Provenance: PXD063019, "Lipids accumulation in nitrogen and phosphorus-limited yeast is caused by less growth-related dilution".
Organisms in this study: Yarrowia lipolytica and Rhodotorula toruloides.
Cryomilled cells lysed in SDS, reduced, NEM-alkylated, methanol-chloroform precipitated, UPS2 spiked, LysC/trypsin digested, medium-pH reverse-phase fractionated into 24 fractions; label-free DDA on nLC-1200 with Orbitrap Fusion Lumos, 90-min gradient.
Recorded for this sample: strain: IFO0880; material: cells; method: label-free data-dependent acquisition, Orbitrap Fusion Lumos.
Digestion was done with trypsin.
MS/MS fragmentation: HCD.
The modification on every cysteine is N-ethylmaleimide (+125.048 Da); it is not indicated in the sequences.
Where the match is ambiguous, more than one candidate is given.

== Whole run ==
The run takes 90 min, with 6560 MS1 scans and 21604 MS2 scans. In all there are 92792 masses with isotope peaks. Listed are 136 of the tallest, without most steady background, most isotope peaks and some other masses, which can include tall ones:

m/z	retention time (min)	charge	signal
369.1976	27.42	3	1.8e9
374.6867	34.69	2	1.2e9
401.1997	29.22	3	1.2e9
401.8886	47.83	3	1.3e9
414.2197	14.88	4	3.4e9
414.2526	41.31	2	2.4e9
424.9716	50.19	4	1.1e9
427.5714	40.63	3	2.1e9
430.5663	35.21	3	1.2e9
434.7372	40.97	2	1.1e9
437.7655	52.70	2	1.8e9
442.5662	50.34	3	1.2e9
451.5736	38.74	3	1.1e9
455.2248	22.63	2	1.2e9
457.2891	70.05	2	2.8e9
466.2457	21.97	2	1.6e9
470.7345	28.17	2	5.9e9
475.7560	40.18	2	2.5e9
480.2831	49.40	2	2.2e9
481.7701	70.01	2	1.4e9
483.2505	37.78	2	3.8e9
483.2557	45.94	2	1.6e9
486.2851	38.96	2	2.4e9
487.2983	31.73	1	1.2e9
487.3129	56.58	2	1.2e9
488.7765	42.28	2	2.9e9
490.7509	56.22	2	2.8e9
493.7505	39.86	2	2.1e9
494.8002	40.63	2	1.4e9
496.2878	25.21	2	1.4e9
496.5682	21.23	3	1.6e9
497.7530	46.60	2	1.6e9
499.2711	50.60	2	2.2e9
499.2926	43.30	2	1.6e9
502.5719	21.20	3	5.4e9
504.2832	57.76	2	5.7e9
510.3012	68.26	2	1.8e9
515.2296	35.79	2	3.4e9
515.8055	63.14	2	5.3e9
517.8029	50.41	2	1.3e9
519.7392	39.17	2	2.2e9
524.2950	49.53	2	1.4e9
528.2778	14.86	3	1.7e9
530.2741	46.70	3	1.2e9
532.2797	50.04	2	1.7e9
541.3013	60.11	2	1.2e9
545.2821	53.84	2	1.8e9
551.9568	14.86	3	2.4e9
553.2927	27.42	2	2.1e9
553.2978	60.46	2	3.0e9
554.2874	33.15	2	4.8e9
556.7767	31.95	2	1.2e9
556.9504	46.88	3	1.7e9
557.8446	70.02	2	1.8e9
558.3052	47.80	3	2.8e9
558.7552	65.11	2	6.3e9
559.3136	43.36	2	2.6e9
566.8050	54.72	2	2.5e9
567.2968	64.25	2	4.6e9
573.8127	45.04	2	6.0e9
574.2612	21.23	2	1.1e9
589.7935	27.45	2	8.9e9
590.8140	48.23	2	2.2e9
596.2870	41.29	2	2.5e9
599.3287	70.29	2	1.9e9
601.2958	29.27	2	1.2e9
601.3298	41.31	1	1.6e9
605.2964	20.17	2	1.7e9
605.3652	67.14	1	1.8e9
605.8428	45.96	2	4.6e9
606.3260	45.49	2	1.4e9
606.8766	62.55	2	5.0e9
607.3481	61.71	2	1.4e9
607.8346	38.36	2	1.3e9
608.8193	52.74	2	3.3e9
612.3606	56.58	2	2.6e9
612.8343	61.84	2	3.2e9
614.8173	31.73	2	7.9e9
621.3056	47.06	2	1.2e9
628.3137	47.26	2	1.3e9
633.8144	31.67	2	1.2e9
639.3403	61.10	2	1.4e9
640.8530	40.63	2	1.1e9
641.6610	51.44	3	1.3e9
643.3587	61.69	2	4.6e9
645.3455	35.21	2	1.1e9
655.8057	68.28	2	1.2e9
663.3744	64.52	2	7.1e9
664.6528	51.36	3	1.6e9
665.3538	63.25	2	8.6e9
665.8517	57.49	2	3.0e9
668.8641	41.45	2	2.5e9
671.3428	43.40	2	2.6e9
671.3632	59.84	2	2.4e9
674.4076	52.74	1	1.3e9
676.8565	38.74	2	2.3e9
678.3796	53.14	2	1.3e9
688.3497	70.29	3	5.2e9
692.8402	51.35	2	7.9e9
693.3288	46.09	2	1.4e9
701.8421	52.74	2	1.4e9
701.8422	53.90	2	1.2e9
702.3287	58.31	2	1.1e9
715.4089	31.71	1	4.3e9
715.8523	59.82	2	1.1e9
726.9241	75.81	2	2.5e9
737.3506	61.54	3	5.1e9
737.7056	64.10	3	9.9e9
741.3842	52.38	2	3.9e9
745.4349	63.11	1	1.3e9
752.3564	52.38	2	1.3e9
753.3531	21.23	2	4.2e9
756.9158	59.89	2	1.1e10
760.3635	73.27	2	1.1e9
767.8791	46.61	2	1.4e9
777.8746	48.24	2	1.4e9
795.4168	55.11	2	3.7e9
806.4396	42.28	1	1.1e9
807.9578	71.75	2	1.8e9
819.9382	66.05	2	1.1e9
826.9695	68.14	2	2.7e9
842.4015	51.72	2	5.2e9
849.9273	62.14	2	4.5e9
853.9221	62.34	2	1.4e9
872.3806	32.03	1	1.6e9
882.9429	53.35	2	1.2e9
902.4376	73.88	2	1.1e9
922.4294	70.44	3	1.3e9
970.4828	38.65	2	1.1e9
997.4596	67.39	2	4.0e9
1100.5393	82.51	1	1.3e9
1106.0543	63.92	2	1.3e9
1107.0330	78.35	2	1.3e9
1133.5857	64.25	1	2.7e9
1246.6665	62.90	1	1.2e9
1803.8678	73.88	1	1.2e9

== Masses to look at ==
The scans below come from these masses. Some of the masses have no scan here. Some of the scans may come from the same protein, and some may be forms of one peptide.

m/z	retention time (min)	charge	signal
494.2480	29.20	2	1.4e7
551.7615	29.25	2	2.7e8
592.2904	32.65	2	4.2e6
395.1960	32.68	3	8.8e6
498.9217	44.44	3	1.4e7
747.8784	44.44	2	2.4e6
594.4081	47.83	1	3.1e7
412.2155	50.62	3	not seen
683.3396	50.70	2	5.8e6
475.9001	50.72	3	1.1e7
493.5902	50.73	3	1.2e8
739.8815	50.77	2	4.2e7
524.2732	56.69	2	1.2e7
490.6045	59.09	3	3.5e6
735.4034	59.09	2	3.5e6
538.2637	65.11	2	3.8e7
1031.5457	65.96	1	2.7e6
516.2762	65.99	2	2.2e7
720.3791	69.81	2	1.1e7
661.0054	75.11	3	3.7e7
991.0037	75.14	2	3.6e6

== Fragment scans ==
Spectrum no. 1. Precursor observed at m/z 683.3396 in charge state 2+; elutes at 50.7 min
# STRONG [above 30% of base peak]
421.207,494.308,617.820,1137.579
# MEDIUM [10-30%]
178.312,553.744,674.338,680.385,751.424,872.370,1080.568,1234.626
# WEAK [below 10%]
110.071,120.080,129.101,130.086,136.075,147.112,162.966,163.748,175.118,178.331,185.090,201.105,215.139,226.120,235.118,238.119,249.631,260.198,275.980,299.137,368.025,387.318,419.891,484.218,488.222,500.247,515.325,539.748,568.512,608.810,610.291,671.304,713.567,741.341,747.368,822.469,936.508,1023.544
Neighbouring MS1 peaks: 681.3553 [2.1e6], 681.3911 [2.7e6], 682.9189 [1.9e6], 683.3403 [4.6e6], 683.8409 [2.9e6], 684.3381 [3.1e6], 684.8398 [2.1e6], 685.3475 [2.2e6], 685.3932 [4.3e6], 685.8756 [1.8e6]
Peak labels: 147.112 (y(1)), 260.198 (y(2)), 494.308 (y(4)), 680.385 (y(5)), 751.424 (y(6)), 822.469 (y(7)), 936.508 (y(8)), 1023.544 (y(9)), 1080.568 (y(10)), 1137.579 (y(11)), 1234.626 (y(12)), 617.820 (y(12)(2+)), 872.370 (b(9)), 553.744 (b(11)(2+)), 610.291 (b(12)(2+)), 129.101 (y(1)-H2O), 130.086 (y(1)-NH3), 608.810 (y(12)-H2O(2+)), 201.105 (a(2)), 674.338 (precursor-H2O(2+)), 235.118 (internal PH), 299.137 (internal PGGS), 484.218 (internal PGGSNA), 110.071 (imm H)
Likeliest peptide: MPGGSNAAWPHIK (confidence 0.99)
From: 6-phosphogluconate dehydrogenase, decarboxylating (AAT19DRAFT_15167, A0A2T0A6H7)

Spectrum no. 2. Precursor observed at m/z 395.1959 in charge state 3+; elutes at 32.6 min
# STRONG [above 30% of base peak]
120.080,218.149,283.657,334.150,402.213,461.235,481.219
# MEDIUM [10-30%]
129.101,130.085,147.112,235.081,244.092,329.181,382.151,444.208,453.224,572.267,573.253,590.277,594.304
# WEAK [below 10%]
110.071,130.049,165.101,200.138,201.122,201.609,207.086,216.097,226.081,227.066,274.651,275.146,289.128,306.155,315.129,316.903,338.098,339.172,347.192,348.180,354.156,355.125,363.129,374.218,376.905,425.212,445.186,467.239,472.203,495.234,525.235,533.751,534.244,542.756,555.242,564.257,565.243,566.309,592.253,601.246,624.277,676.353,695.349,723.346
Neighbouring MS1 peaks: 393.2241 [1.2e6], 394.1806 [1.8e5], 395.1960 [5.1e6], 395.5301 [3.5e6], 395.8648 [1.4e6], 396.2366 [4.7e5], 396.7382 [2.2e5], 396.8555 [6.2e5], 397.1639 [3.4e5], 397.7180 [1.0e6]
Peak labels: 147.112 (y(1)), 218.149 (y(2)), 347.192 (y(3)), 461.235 (y(4)), 590.277 (y(5)), 542.756 (y(9)(2+)), 334.150 (b(3)), 481.219 (b(4)), 594.304 (b(5)), 723.346 (b(6)), 129.101 (y(1)-H2O), 130.085 (y(1)-NH3), 200.138 (y(2)-H2O), 201.122 (y(2)-NH3), 329.181 (y(3)-H2O), 444.208 (y(4)-NH3), 572.267 (y(5)-H2O), 573.253 (y(5)-NH3), 533.751 (y(9)-H2O(2+)), 534.244 (y(9)-NH3(2+)), 306.155 (a(3)), 453.224 (a(4)), 566.309 (a(5)), 695.349 (a(6)), 207.086 (internal D(-h2o)H-CO), 216.097 (internal EN-CO), 226.081 (internal EN-H2O), 235.081 (internal D(-h2o)H), 244.092 (internal EN), 315.129 (internal NEA), 382.151 (internal D(-h2o)HF), 495.234 (internal D(-h2o)HFL), 110.071 (imm H), 120.080 (imm F)
Likeliest peptide: VD(-h2o)HFLENEAK (confidence 0.85); else none of these (confidence 0.15)
From: 6-phosphogluconate dehydrogenase, decarboxylating (AAT19DRAFT_15167, A0A2T0A6H7)

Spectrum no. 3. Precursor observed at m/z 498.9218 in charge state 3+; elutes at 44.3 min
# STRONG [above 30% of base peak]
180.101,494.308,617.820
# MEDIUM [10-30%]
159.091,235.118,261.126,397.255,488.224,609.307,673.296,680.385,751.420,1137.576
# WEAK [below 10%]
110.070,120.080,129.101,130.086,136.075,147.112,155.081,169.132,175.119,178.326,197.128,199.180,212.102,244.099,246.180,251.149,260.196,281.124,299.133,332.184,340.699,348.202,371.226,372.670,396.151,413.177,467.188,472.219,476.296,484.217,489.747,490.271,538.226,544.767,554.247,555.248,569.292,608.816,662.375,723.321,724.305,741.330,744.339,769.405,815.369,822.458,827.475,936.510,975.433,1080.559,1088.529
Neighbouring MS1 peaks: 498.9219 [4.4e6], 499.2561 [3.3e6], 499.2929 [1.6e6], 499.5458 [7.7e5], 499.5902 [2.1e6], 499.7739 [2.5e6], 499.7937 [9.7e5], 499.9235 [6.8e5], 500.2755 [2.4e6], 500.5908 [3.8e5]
Relative to scan 1, the neutral mass is about 129.08 Da heavier. Recurring here: that scan's y(4), y(5), y(6), y(7), y(8), y(10), y(11) and y(12)(2+).
Peak labels: 147.112 (y(1)), 260.196 (y(2)), 397.255 (y(3)), 494.308 (y(4)), 680.385 (y(5)), 340.699 (y(5)(2+)), 751.420 (y(6)), 822.458 (y(7)), 936.510 (y(8)), 1080.559 (y(10)), 1137.576 (y(11)), 569.292 (y(11)(2+)), 617.820 (y(12)(2+)), 261.126 (b(2)), 472.219 (b(5)), 673.296 (b(7)), 744.339 (b(8)), 815.369 (b(9)), 129.101 (y(1)-H2O), 130.086 (y(1)-NH3), 476.296 (y(4)-H2O), 332.184 (y(5)-NH3(2+)), 608.816 (y(12)-H2O(2+)), 609.307 (y(12)-NH3(2+)), 197.128 (b(2)-CH4SO), 155.081 (internal PG), 212.102 (internal PGG), 235.118 (internal PH), 251.149 (internal HI), 299.133 (internal PGGS), 348.202 (internal PHI), 413.177 (internal PGGSN), 484.217 (internal PGGSNA), 110.070 (imm H), 159.091 (imm W)
Likeliest peptide: LM(ox)PGGSNAAWPHIK (confidence 0.99)
From: 6-phosphogluconate dehydrogenase, decarboxylating (AAT19DRAFT_15167, A0A2T0A6H7)

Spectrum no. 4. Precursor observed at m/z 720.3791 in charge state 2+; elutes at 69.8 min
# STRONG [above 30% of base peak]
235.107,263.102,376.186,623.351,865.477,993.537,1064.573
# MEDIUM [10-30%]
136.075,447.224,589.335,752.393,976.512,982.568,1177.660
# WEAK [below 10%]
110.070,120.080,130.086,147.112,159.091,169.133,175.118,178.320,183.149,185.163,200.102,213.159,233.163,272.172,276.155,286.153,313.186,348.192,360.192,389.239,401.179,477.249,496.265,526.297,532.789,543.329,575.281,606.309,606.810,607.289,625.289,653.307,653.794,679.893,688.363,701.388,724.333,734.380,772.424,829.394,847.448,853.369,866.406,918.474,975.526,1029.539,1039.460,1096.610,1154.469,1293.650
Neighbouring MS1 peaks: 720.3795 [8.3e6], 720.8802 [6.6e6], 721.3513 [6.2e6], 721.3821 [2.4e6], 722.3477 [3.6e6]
Peak labels: 147.112 (y(1)), 276.155 (y(2)), 389.239 (y(3)), 526.297 (y(4)), 623.351 (y(5)), 752.393 (y(6)), 865.477 (y(7)), 993.537 (y(8)), 1064.573 (y(9)), 532.789 (y(9)(2+)), 1177.660 (y(10)), 589.335 (y(10)(2+)), 263.102 (b(2)), 376.186 (b(3)), 447.224 (b(4)), 575.281 (b(5)), 688.363 (b(6)), 1293.650 (b(11)), 130.086 (y(1)-NH3), 734.380 (y(6)-H2O), 975.526 (y(8)-H2O), 976.512 (y(8)-NH3), 235.107 (a(2)), 348.192 (a(3)), 200.102 (internal AQ), 313.186 (internal IAQ), 477.249 (internal LEPH), 110.070 (imm H), 120.080 (imm F)
Likeliest peptide: DFIAQLEPHLEK (confidence 0.99)
From: 6-phosphogluconate dehydrogenase, decarboxylating (AAT19DRAFT_15167, A0A2T0A6H7)

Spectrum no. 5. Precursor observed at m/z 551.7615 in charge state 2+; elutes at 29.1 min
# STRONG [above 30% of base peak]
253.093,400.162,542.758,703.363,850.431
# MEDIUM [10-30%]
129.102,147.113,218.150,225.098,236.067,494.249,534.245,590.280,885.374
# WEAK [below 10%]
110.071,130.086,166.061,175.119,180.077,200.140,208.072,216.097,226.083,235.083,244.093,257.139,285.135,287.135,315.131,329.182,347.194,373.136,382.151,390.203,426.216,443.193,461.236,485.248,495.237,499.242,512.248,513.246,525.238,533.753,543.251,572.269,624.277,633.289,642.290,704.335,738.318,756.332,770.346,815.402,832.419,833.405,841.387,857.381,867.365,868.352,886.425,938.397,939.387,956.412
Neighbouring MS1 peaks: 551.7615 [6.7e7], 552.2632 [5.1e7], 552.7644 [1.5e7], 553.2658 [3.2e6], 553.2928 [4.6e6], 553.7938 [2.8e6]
Compared with scan 2, this peptide measures about 81.06 Da lighter. The peaks in common include that scan's y(1), y(2), y(3), y(4) and y(5). Moved by the same mass: that scan's b(3) to 253.093 (b(2) here), b(4) to 400.162 (b(3) here), b(5) to 513.246 (b(4) here), b(6) to 642.290 (b(5) here).
Peak labels: 147.113 (y(1)), 218.150 (y(2)), 347.194 (y(3)), 461.236 (y(4)), 590.280 (y(5)), 703.363 (y(6)), 850.431 (y(7)), 494.249 (y(8)(2+)), 253.093 (b(2)), 400.162 (b(3)), 513.246 (b(4)), 642.290 (b(5)), 756.332 (b(6)), 885.374 (b(7)), 443.193 (b(7)(2+)), 956.412 (b(8)), 129.102 (y(1)-H2O), 130.086 (y(1)-NH3), 200.140 (y(2)-H2O), 329.182 (y(3)-H2O), 572.269 (y(5)-H2O), 832.419 (y(7)-H2O), 833.405 (y(7)-NH3), 485.248 (y(8)-H2O(2+)), 235.083 (b(2)-H2O), 382.151 (b(3)-H2O), 495.237 (b(4)-H2O), 624.277 (b(5)-H2O), 738.318 (b(6)-H2O), 867.365 (b(7)-H2O), 868.352 (b(7)-NH3), 938.397 (b(8)-H2O), 939.387 (b(8)-NH3), 225.098 (a(2)), 857.381 (a(7)), 542.758 (precursor-H2O(2+)), 543.251 (precursor-NH3(2+)), 216.097 (internal EN-CO), 226.083 (internal EN-H2O), 244.093 (internal EN), 257.139 (internal HF-CO), 285.135 (internal HF), 315.131 (internal NEA), 373.136 (internal ENE), 390.203 (internal FLE), 110.071 (imm H)
Likeliest peptide: DHFLENEAK (confidence 0.99)
From: 6-phosphogluconate dehydrogenase, decarboxylating (AAT19DRAFT_15167, A0A2T0A6H7)

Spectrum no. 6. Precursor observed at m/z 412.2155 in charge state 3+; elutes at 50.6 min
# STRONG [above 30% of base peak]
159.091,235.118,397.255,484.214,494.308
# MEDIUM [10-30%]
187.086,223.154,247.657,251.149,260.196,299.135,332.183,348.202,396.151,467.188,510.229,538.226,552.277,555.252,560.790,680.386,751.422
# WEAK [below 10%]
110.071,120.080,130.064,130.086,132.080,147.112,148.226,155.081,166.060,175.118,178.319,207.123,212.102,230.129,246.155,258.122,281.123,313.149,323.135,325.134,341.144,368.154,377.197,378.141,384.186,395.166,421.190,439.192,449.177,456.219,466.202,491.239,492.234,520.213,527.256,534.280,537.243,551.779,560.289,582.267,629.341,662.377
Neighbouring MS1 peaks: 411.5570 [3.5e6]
Relative to scan 1, the neutral mass is about 131.04 Da lighter. Recurring here: that scan's y(1), y(2), y(4), y(5) and y(6).
Peak labels: 147.112 (y(1)), 260.196 (y(2)), 397.255 (y(3)), 494.308 (y(4)), 247.657 (y(4)(2+)), 680.386 (y(5)), 751.422 (y(6)), 155.081 (b(2)), 212.102 (b(3)), 299.135 (b(4)), 484.214 (b(6)), 555.252 (b(7)), 130.086 (y(1)-NH3), 332.183 (y(5)-NH3(2+)), 560.289 (y(11)-H2O(2+)), 281.123 (b(4)-H2O), 395.166 (b(5)-H2O), 396.151 (b(5)-NH3), 466.202 (b(6)-H2O), 467.188 (b(6)-NH3), 537.243 (b(7)-H2O), 538.226 (b(7)-NH3), 456.219 (a(6)), 527.256 (a(7)), 207.123 (internal PH-CO), 223.154 (internal HI-CO), 230.129 (internal AW-CO), 235.118 (internal PH), 251.149 (internal HI), 258.122 (internal AW), 348.202 (internal PHI), 492.234 (internal AWPH), 534.280 (internal WPHI), 110.071 (imm H), 159.091 (imm W)
Likeliest peptide: PGGSNAAWPHIK (confidence 0.99)
From: 6-phosphogluconate dehydrogenase, decarboxylating (AAT19DRAFT_15167, A0A2T0A6H7)

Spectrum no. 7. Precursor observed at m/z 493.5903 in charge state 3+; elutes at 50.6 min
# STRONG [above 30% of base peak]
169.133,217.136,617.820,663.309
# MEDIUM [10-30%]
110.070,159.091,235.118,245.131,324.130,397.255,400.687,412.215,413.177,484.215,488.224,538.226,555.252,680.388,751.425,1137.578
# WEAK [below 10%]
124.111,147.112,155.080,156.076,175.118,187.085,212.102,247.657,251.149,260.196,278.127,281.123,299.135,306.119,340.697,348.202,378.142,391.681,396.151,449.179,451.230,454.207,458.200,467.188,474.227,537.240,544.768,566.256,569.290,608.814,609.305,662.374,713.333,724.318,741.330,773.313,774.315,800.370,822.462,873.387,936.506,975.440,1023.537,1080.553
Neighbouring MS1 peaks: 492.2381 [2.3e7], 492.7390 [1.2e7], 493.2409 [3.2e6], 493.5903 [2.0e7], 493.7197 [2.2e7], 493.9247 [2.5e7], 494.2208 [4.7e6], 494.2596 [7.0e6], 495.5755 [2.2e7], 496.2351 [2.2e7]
Against scan 3, the neutral mass is about 15.99 Da lighter. Recurring here: scan 3's y(5)(2+), y(6), y(7), y(8), y(10), y(11), y(11)(2+) and y(12)(2+). Shifted by that mass: scan 3's b(2) to 245.131.
Peak labels: 147.112 (y(1)), 260.196 (y(2)), 397.255 (y(3)), 247.657 (y(4)(2+)), 680.388 (y(5)), 340.697 (y(5)(2+)), 751.425 (y(6)), 822.462 (y(7)), 936.506 (y(8)), 1023.537 (y(9)), 1080.553 (y(10)), 1137.578 (y(11)), 569.290 (y(11)(2+)), 617.820 (y(12)(2+)), 412.215 (y(12)(3+)), 245.131 (b(2)), 608.814 (y(12)-H2O(2+)), 609.305 (y(12)-NH3(2+)), 217.136 (a(2)), 155.080 (internal PG), 212.102 (internal PGG), 235.118 (internal PH), 251.149 (internal HI), 299.135 (internal PGGS), 348.202 (internal PHI), 413.177 (internal PGGSN), 484.215 (internal PGGSNA), 110.070 (imm H), 159.091 (imm W)
Likeliest peptide: LMPGGSNAAWPHIK (confidence 0.99)
From: 6-phosphogluconate dehydrogenase, decarboxylating (AAT19DRAFT_15167, A0A2T0A6H7)

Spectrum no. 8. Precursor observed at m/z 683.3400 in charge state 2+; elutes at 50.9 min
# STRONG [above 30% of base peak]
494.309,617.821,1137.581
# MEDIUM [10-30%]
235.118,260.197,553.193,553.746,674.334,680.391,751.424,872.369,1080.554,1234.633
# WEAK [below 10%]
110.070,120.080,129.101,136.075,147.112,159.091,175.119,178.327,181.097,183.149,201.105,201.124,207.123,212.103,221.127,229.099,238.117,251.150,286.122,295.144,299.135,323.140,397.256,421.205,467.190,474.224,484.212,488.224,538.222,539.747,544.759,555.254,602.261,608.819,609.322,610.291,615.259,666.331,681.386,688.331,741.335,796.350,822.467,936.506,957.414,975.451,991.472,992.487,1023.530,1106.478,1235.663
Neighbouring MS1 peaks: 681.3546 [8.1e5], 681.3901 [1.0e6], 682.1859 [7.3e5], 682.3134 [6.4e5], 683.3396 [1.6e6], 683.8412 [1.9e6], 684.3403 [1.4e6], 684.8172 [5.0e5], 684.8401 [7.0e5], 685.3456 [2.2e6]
The same precursor as scan 1 and at about the same time. The peaks in common include that scan's y(6), y(7), y(8), y(9), y(10), y(11), y(12) and y(12)(2+).
Peak labels: 147.112 (y(1)), 260.197 (y(2)), 397.256 (y(3)), 494.309 (y(4)), 680.391 (y(5)), 751.424 (y(6)), 822.467 (y(7)), 936.506 (y(8)), 1023.530 (y(9)), 1080.554 (y(10)), 1137.581 (y(11)), 1234.633 (y(12)), 617.821 (y(12)(2+)), 229.099 (b(2)), 286.122 (b(3)), 615.259 (b(7)), 872.369 (b(9)), 1106.478 (b(11)), 553.746 (b(11)(2+)), 610.291 (b(12)(2+)), 129.101 (y(1)-H2O), 608.819 (y(12)-H2O(2+)), 201.105 (a(2)), 674.334 (precursor-H2O(2+)), 207.123 (internal PH-CO), 212.103 (internal PGG), 235.118 (internal PH), 251.150 (internal HI), 299.135 (internal PGGS), 484.212 (internal PGGSNA), 110.070 (imm H), 159.091 (imm W), 609.322 (y(12)-H2O(2+) iso1)
Likeliest peptide: MPGGSNAAWPHIK (confidence 0.99)
From: 6-phosphogluconate dehydrogenase, decarboxylating (AAT19DRAFT_15167, A0A2T0A6H7)

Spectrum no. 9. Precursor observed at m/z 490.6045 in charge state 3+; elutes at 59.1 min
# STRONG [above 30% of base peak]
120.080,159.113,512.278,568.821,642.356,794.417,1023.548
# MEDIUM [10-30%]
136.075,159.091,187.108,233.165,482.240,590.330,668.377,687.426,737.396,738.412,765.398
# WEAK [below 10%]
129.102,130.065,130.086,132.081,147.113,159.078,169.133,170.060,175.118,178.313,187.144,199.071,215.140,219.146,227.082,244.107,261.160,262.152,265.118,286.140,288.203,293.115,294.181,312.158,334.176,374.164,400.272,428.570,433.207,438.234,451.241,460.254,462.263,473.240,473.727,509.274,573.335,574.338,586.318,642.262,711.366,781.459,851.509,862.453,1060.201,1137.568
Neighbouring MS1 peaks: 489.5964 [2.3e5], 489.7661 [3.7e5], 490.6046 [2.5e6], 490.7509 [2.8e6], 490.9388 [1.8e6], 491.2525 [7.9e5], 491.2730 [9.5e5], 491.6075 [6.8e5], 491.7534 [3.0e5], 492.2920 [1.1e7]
Peak labels: 147.113 (y(1)), 438.234 (y(3)), 509.274 (y(4)), 738.412 (y(6)), 851.509 (y(7)), 1023.548 (y(9)), 512.278 (y(9)(2+)), 568.821 (y(10)(2+)), 642.356 (y(11)(2+)), 428.570 (y(11)(3+)), 187.108 (b(2)), 334.176 (b(3)), 129.102 (y(1)-H2O), 130.086 (y(1)-NH3), 159.113 (a(2)), 187.144 (internal IT-CO), 215.140 (internal IT), 233.165 (internal FL-CO), 261.160 (internal FL), 286.140 (internal LGD), 433.207 (internal FLGD), 120.080 (imm F), 136.075 (imm Y)
Likeliest peptide: SVFLGDITKAYQK (confidence 0.98)
From: 6-phosphogluconate dehydrogenase, decarboxylating (AAT19DRAFT_15167, A0A2T0A6H7)

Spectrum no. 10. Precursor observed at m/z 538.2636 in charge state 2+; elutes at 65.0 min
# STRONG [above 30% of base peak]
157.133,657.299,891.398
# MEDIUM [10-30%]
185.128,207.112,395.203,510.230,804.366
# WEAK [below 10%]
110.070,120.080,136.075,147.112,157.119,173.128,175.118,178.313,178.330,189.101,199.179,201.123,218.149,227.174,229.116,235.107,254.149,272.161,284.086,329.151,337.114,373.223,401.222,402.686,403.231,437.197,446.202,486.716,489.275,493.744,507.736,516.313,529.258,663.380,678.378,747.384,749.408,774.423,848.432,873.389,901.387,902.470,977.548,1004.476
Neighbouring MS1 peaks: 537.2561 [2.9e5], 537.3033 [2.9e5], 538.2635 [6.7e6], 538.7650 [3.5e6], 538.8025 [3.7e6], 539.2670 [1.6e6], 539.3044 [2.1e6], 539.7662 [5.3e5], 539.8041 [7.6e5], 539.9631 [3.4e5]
Peak labels: 175.118 (y(1)), 395.203 (y(3)), 510.230 (y(4)), 657.299 (y(5)), 329.151 (y(5)(2+)), 804.366 (y(6)), 402.686 (y(6)(2+)), 891.398 (y(7)), 446.202 (y(7)(2+)), 1004.476 (y(8)), 185.128 (b(2)), 272.161 (b(3)), 873.389 (y(7)-H2O), 437.197 (y(7)-H2O(2+)), 493.744 (y(8)-H2O(2+)), 254.149 (b(3)-H2O), 401.222 (b(4)-H2O), 157.133 (a(2)), 529.258 (precursor-H2O(2+)), 173.128 (internal LS-CO), 201.123 (internal LS), 207.112 (internal SF-CO), 235.107 (internal SF), 120.080 (imm F), 136.075 (imm Y)
Likeliest peptide: ALSFFDGYR (confidence 0.99)
From: 6-phosphogluconate dehydrogenase, decarboxylating (AAT19DRAFT_15167, A0A2T0A6H7)

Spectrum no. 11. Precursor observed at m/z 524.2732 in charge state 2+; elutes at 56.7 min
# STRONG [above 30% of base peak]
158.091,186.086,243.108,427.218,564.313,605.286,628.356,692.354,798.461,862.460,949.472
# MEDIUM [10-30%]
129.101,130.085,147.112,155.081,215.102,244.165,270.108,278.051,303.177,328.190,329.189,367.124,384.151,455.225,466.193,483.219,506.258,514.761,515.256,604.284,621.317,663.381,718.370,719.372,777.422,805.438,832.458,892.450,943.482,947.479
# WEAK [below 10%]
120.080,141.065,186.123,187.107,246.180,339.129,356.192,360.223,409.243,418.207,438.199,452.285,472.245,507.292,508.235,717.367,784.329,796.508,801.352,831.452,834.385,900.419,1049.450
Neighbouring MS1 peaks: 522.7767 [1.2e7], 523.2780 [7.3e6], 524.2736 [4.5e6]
Peak labels: 508.235 (y(3)), 621.317 (y(4)), 692.354 (y(5)), 805.438 (y(6)), 862.460 (y(7)), 186.086 (b(2)), 243.108 (b(3)), 356.192 (b(4)), 628.356 (y(5)-CH4SO), 798.461 (y(7)-CH4SO), 158.091 (a(2))
Likeliest peptide: NAGIALM(ox)WR (confidence 0.80); else NAGIALMW(ox)R (confidence 0.15)
From: 6-phosphogluconate dehydrogenase, decarboxylating (AAT19DRAFT_15167, A0A2T0A6H7)

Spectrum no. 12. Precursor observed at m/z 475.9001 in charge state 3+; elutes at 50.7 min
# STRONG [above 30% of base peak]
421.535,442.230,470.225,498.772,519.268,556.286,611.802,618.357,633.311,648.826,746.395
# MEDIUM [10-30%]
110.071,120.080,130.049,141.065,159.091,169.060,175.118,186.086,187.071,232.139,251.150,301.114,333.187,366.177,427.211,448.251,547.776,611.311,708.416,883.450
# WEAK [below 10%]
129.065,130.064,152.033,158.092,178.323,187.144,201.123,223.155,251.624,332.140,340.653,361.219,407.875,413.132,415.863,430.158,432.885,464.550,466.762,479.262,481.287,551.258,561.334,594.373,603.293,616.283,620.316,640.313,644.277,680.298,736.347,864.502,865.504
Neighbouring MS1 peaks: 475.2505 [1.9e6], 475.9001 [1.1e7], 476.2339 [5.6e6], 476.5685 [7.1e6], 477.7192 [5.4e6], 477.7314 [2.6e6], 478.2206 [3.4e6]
Peak labels: 175.118 (y(1)), 232.139 (y(2)), 333.187 (y(3)), 519.268 (y(4)), 633.311 (y(5)), 746.395 (y(6)), 883.450 (y(7)), 442.230 (y(7)(2+)), 498.772 (y(8)(2+)), 556.286 (y(9)(2+)), 620.316 (y(10)(2+)), 648.826 (y(11)(2+)), 432.885 (y(11)(3+)), 187.071 (b(2)), 430.158 (b(4)), 680.298 (b(6)), 340.653 (b(6)(2+)), 158.092 (y(1)-NH3), 251.624 (y(4)-NH3(2+)), 616.283 (y(5)-NH3), 547.776 (y(9)-NH3(2+)), 611.311 (y(10)-H2O(2+)), 611.802 (y(10)-NH3(2+)), 640.313 (y(11)-NH3(2+)), 169.060 (b(2)-H2O), 413.132 (b(4)-NH3), 332.140 (b(6)-NH3(2+)), 470.225 (precursor-NH3(3+)), 186.086 (internal GQ), 223.155 (internal IH-CO), 251.150 (internal IH), 301.114 (internal GQD), 366.177 (internal DIH), 479.262 (internal DIHI), 110.071 (imm H), 159.091 (imm W)
Likeliest peptide: EGQDIHINWTGR (confidence 0.99)
From: 6-phosphogluconate dehydrogenase, decarboxylating (AAT19DRAFT_15167, A0A2T0A6H7)
Likely also present: GVRPAINVGLSVSR, 3+, precursor 475.62. Ions: 361.219 (y(3)), 448.251 (y(4)), 481.287 (b(5)), 561.334 (y(5)), 594.373 (b(6)), 618.357 (y(6)), 708.416 (b(7)), 864.502 (b(9))

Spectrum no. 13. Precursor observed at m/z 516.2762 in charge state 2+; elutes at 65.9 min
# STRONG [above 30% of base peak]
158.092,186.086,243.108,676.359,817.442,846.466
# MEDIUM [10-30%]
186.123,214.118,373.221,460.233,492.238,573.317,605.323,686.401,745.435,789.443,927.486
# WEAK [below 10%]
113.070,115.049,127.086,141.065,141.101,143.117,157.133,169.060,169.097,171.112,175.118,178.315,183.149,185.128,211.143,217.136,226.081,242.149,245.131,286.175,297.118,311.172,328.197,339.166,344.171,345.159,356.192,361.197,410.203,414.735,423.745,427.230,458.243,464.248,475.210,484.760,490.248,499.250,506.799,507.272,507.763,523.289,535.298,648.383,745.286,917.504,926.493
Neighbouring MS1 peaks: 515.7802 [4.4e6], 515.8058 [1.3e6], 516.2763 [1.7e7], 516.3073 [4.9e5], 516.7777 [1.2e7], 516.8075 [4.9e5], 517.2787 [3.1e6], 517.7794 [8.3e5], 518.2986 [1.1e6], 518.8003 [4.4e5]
Peak labels: 175.118 (y(1)), 361.197 (y(2)), 492.238 (y(3)), 605.323 (y(4)), 676.359 (y(5)), 789.443 (y(6)), 846.466 (y(7)), 917.504 (y(8)), 186.086 (b(2)), 243.108 (b(3)), 356.192 (b(4)), 427.230 (b(5)), 344.171 (y(2)-NH3), 475.210 (y(3)-NH3), 169.060 (b(2)-NH3), 226.081 (b(3)-NH3), 339.166 (b(4)-NH3), 410.203 (b(5)-NH3), 523.289 (b(6)-NH3), 158.092 (a(2)), 328.197 (a(4)), 507.272 (precursor-H2O(2+)), 507.763 (precursor-NH3(2+)), 143.117 (internal GI-CO), 157.133 (internal IA-CO), 171.112 (internal GI), 185.128 (internal IA), 217.136 (internal LM-CO), 242.149 (internal AGI), 245.131 (internal LM)
Likeliest peptide: NAGIALMWR (confidence 0.99)
From: 6-phosphogluconate dehydrogenase, decarboxylating (AAT19DRAFT_15167, A0A2T0A6H7)

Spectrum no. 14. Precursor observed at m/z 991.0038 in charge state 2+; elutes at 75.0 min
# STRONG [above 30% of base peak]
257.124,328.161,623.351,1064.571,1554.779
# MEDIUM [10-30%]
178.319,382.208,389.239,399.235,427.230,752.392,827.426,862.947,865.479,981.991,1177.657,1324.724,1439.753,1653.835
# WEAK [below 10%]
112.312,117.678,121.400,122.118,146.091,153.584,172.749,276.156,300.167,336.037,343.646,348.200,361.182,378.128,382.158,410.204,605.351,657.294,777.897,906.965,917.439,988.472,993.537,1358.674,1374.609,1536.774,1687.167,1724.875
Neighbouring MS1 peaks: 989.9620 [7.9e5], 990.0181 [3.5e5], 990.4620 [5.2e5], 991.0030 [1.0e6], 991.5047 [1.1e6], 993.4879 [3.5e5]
Against scan 4, this peptide measures about 541.25 Da heavier. Shared peaks include scan 4's y(2), y(3), y(5), y(6), y(7), y(8), y(9) and y(10). Shifted by that mass: scan 4's b(3) to 917.439 (b(9) here), b(4) to 988.472 (b(10) here).
Peak labels: 276.156 (y(2)), 389.239 (y(3)), 623.351 (y(5)), 752.392 (y(6)), 865.479 (y(7)), 993.537 (y(8)), 1064.571 (y(9)), 1177.657 (y(10)), 1324.724 (y(11)), 1439.753 (y(12)), 1554.779 (y(13)), 777.897 (y(13)(2+)), 1653.835 (y(14)), 827.426 (y(14)(2+)), 1724.875 (y(15)), 862.947 (y(15)(2+)), 257.124 (b(3)), 328.161 (b(4)), 427.230 (b(5)), 917.439 (b(9)), 988.472 (b(10)), 1536.774 (y(13)-H2O), 410.204 (b(5)-NH3), 300.167 (a(4)), 399.235 (a(5)), 981.991 (precursor-H2O(2+)), 348.200 (internal PHL), 378.128 (internal DDF)
Likeliest peptide: AGQAVDDFIAQLEPHLEK (confidence 0.99)
From: 6-phosphogluconate dehydrogenase, decarboxylating (AAT19DRAFT_15167, A0A2T0A6H7)

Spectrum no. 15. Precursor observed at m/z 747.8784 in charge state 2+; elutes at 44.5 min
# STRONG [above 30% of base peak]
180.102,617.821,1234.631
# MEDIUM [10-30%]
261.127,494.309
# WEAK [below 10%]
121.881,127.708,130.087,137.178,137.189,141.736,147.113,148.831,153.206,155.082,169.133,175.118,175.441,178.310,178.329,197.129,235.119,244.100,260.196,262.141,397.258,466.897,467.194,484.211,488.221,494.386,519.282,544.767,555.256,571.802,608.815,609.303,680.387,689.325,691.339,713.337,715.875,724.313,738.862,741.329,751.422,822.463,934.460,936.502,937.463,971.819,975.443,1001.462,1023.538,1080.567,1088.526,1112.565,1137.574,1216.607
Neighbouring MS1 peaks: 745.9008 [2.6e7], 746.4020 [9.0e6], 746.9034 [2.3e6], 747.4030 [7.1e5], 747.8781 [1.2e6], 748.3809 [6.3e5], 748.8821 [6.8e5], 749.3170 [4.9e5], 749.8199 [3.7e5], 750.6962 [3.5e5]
The same neutral mass as scan 3, in a different charge state and at about the same time. The peaks in common include that scan's y(4), y(5), y(6), y(7), y(8), y(10), y(11) and y(12)(2+).
Peak labels: 147.113 (y(1)), 260.196 (y(2)), 397.258 (y(3)), 494.309 (y(4)), 680.387 (y(5)), 751.422 (y(6)), 822.463 (y(7)), 936.502 (y(8)), 1023.538 (y(9)), 1080.567 (y(10)), 1137.574 (y(11)), 1234.631 (y(12)), 617.821 (y(12)(2+)), 691.339 (y(13)(2+)), 261.127 (b(2)), 1001.462 (b(10)), 130.087 (y(1)-NH3), 1216.607 (y(12)-H2O), 608.815 (y(12)-H2O(2+)), 609.303 (y(12)-NH3(2+)), 197.129 (b(2)-CH4SO), 155.082 (internal PG), 235.119 (internal PH)
Likeliest peptide: LM(ox)PGGSNAAWPHIK (confidence 0.99)
From: 6-phosphogluconate dehydrogenase, decarboxylating (AAT19DRAFT_15167, A0A2T0A6H7)

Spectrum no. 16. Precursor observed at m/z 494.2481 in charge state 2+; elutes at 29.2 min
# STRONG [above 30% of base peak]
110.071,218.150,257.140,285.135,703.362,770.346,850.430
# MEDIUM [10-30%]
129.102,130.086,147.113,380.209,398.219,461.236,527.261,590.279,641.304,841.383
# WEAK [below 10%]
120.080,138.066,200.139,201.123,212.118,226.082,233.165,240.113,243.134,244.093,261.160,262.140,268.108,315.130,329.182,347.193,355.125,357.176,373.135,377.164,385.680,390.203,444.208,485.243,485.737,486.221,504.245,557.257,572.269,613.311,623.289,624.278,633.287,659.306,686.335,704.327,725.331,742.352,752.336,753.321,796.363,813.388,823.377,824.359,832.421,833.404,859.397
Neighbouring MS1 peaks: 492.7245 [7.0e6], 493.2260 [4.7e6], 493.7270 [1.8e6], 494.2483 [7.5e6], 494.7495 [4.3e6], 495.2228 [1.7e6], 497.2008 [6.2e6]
Compared with scan 5, this peptide measures about 115.03 Da lighter. The peaks in common include scan 5's y(1), y(2), y(3), y(4), y(5), y(6) and y(7). Moved by the same mass: scan 5's b(3) to 285.135 (b(2) here), b(4) to 398.219 (b(3) here), b(5) to 527.261 (b(4) here), b(6) to 641.304 (b(5) here), b(7) to 770.346 (b(6) here).
Peak labels: 147.113 (y(1)), 218.150 (y(2)), 347.193 (y(3)), 461.236 (y(4)), 590.279 (y(5)), 703.362 (y(6)), 850.430 (y(7)), 285.135 (b(2)), 398.219 (b(3)), 527.261 (b(4)), 641.304 (b(5)), 770.346 (b(6)), 385.680 (b(6)(2+)), 841.383 (b(7)), 129.102 (y(1)-H2O), 130.086 (y(1)-NH3), 200.139 (y(2)-H2O), 201.123 (y(2)-NH3), 329.182 (y(3)-H2O), 444.208 (y(4)-NH3), 572.269 (y(5)-H2O), 686.335 (y(6)-NH3), 832.421 (y(7)-H2O), 833.404 (y(7)-NH3), 380.209 (b(3)-H2O), 623.289 (b(5)-H2O), 624.278 (b(5)-NH3), 752.336 (b(6)-H2O), 753.321 (b(6)-NH3), 377.164 (b(6)-NH3(2+)), 823.377 (b(7)-H2O), 824.359 (b(7)-NH3), 257.140 (a(2)), 613.311 (a(5)), 742.352 (a(6)), 813.388 (a(7)), 485.243 (precursor-H2O(2+)), 485.737 (precursor-NH3(2+)), 226.082 (internal EN-H2O), 233.165 (internal FL-CO), 243.134 (internal LE), 244.093 (internal EN), 261.160 (internal FL), 315.130 (internal NEA), 355.125 (internal ENE-H2O), 357.176 (internal LEN), 373.135 (internal ENE), 390.203 (internal FLE), 486.221 (internal LENE), 504.245 (internal FLEN), 110.071 (imm H), 120.080 (imm F)
Likeliest peptide: HFLENEAK (confidence 0.99)
From: 6-phosphogluconate dehydrogenase, decarboxylating (AAT19DRAFT_15167, A0A2T0A6H7)

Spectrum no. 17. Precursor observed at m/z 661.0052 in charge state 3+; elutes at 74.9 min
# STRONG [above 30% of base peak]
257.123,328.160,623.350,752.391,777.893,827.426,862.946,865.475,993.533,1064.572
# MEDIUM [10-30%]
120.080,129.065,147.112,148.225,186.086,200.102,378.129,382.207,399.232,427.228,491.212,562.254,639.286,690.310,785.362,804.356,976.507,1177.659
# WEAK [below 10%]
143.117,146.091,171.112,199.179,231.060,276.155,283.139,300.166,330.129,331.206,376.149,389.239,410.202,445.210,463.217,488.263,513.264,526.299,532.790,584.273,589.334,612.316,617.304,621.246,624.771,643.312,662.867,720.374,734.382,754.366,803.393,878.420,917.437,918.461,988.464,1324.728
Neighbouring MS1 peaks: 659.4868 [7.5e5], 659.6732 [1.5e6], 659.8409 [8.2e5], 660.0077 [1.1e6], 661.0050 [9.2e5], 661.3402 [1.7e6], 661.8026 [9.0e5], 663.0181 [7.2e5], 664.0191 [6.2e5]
The same neutral mass as scan 14, at another charge and at about the same time. The peaks in common include scan 14's y(7), y(8), y(9), y(10), y(11), y(13)(2+), y(14)(2+) and y(15)(2+).
Peak labels: 147.112 (y(1)), 276.155 (y(2)), 389.239 (y(3)), 526.299 (y(4)), 623.350 (y(5)), 752.391 (y(6)), 865.475 (y(7)), 993.533 (y(8)), 1064.572 (y(9)), 532.790 (y(9)(2+)), 1177.659 (y(10)), 589.334 (y(10)(2+)), 1324.728 (y(11)), 662.867 (y(11)(2+)), 720.374 (y(12)(2+)), 777.893 (y(13)(2+)), 827.426 (y(14)(2+)), 862.946 (y(15)(2+)), 129.065 (b(2)), 257.123 (b(3)), 328.160 (b(4)), 427.228 (b(5)), 804.356 (b(8)), 917.437 (b(9)), 988.464 (b(10)), 734.382 (y(6)-H2O), 976.507 (y(8)-NH3), 488.263 (y(8)-H2O(2+)), 918.461 (y(16)-NH3(2+)), 410.202 (b(5)-NH3), 300.166 (a(4)), 399.232 (a(5)), 143.117 (internal AV-CO), 171.112 (internal AV), 186.086 (internal GQ), 200.102 (internal QA), 231.060 (internal DD), 330.129 (internal VDD), 378.129 (internal DDF), 491.212 (internal DDFI), 120.080 (imm F)
Likeliest peptide: AGQAVDDFIAQLEPHLEK (confidence 0.99)
From: 6-phosphogluconate dehydrogenase, decarboxylating (AAT19DRAFT_15167, A0A2T0A6H7)

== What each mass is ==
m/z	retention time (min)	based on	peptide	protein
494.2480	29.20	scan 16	HFLENEAK	6-phosphogluconate dehydrogenase, decarboxylating (A0A2T0A6H7)
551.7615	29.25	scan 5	DHFLENEAK	6-phosphogluconate dehydrogenase, decarboxylating (A0A2T0A6H7)
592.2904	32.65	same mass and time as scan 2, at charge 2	VD(-h2o)HFLENEAK	6-phosphogluconate dehydrogenase, decarboxylating (A0A2T0A6H7)
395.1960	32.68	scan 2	VD(-h2o)HFLENEAK	6-phosphogluconate dehydrogenase, decarboxylating (A0A2T0A6H7)
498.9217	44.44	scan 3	LM(ox)PGGSNAAWPHIK	6-phosphogluconate dehydrogenase, decarboxylating (A0A2T0A6H7)
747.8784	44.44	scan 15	LM(ox)PGGSNAAWPHIK	6-phosphogluconate dehydrogenase, decarboxylating (A0A2T0A6H7)
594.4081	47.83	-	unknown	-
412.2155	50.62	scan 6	PGGSNAAWPHIK	6-phosphogluconate dehydrogenase, decarboxylating (A0A2T0A6H7)
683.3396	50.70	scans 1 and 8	MPGGSNAAWPHIK	6-phosphogluconate dehydrogenase, decarboxylating (A0A2T0A6H7)
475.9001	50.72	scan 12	EGQDIHINWTGR	6-phosphogluconate dehydrogenase, decarboxylating (A0A2T0A6H7)
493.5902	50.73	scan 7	LMPGGSNAAWPHIK	6-phosphogluconate dehydrogenase, decarboxylating (A0A2T0A6H7)
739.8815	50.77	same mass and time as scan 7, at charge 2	LMPGGSNAAWPHIK	6-phosphogluconate dehydrogenase, decarboxylating (A0A2T0A6H7)
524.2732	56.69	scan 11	NAGIALM(ox)WR (site uncertain)	6-phosphogluconate dehydrogenase, decarboxylating (A0A2T0A6H7)
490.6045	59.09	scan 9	SVFLGDITKAYQK	6-phosphogluconate dehydrogenase, decarboxylating (A0A2T0A6H7)
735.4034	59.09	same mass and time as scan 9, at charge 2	SVFLGDITKAYQK	6-phosphogluconate dehydrogenase, decarboxylating (A0A2T0A6H7)
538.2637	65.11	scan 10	ALSFFDGYR	6-phosphogluconate dehydrogenase, decarboxylating (A0A2T0A6H7)
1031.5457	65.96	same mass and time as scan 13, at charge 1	NAGIALMWR	6-phosphogluconate dehydrogenase, decarboxylating (A0A2T0A6H7)
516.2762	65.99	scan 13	NAGIALMWR	6-phosphogluconate dehydrogenase, decarboxylating (A0A2T0A6H7)
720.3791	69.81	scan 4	DFIAQLEPHLEK	6-phosphogluconate dehydrogenase, decarboxylating (A0A2T0A6H7)
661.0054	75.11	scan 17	AGQAVDDFIAQLEPHLEK	6-phosphogluconate dehydrogenase, decarboxylating (A0A2T0A6H7)
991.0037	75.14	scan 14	AGQAVDDFIAQLEPHLEK	6-phosphogluconate dehydrogenase, decarboxylating (A0A2T0A6H7)

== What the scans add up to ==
- Scans 1, 2, 3, 4, 5, 6, 7, 8, 9, 10, 11, 12, 13, 14, 15, 16 and 17: 12 peptides of 6-phosphogluconate dehydrogenase, decarboxylating (AAT19DRAFT_15167, A0A2T0A6H7). These scans cover residues 41-50, 79-96, 143-156, 356-364, 371-383, 427-435 and 469-480 of its 491 residues.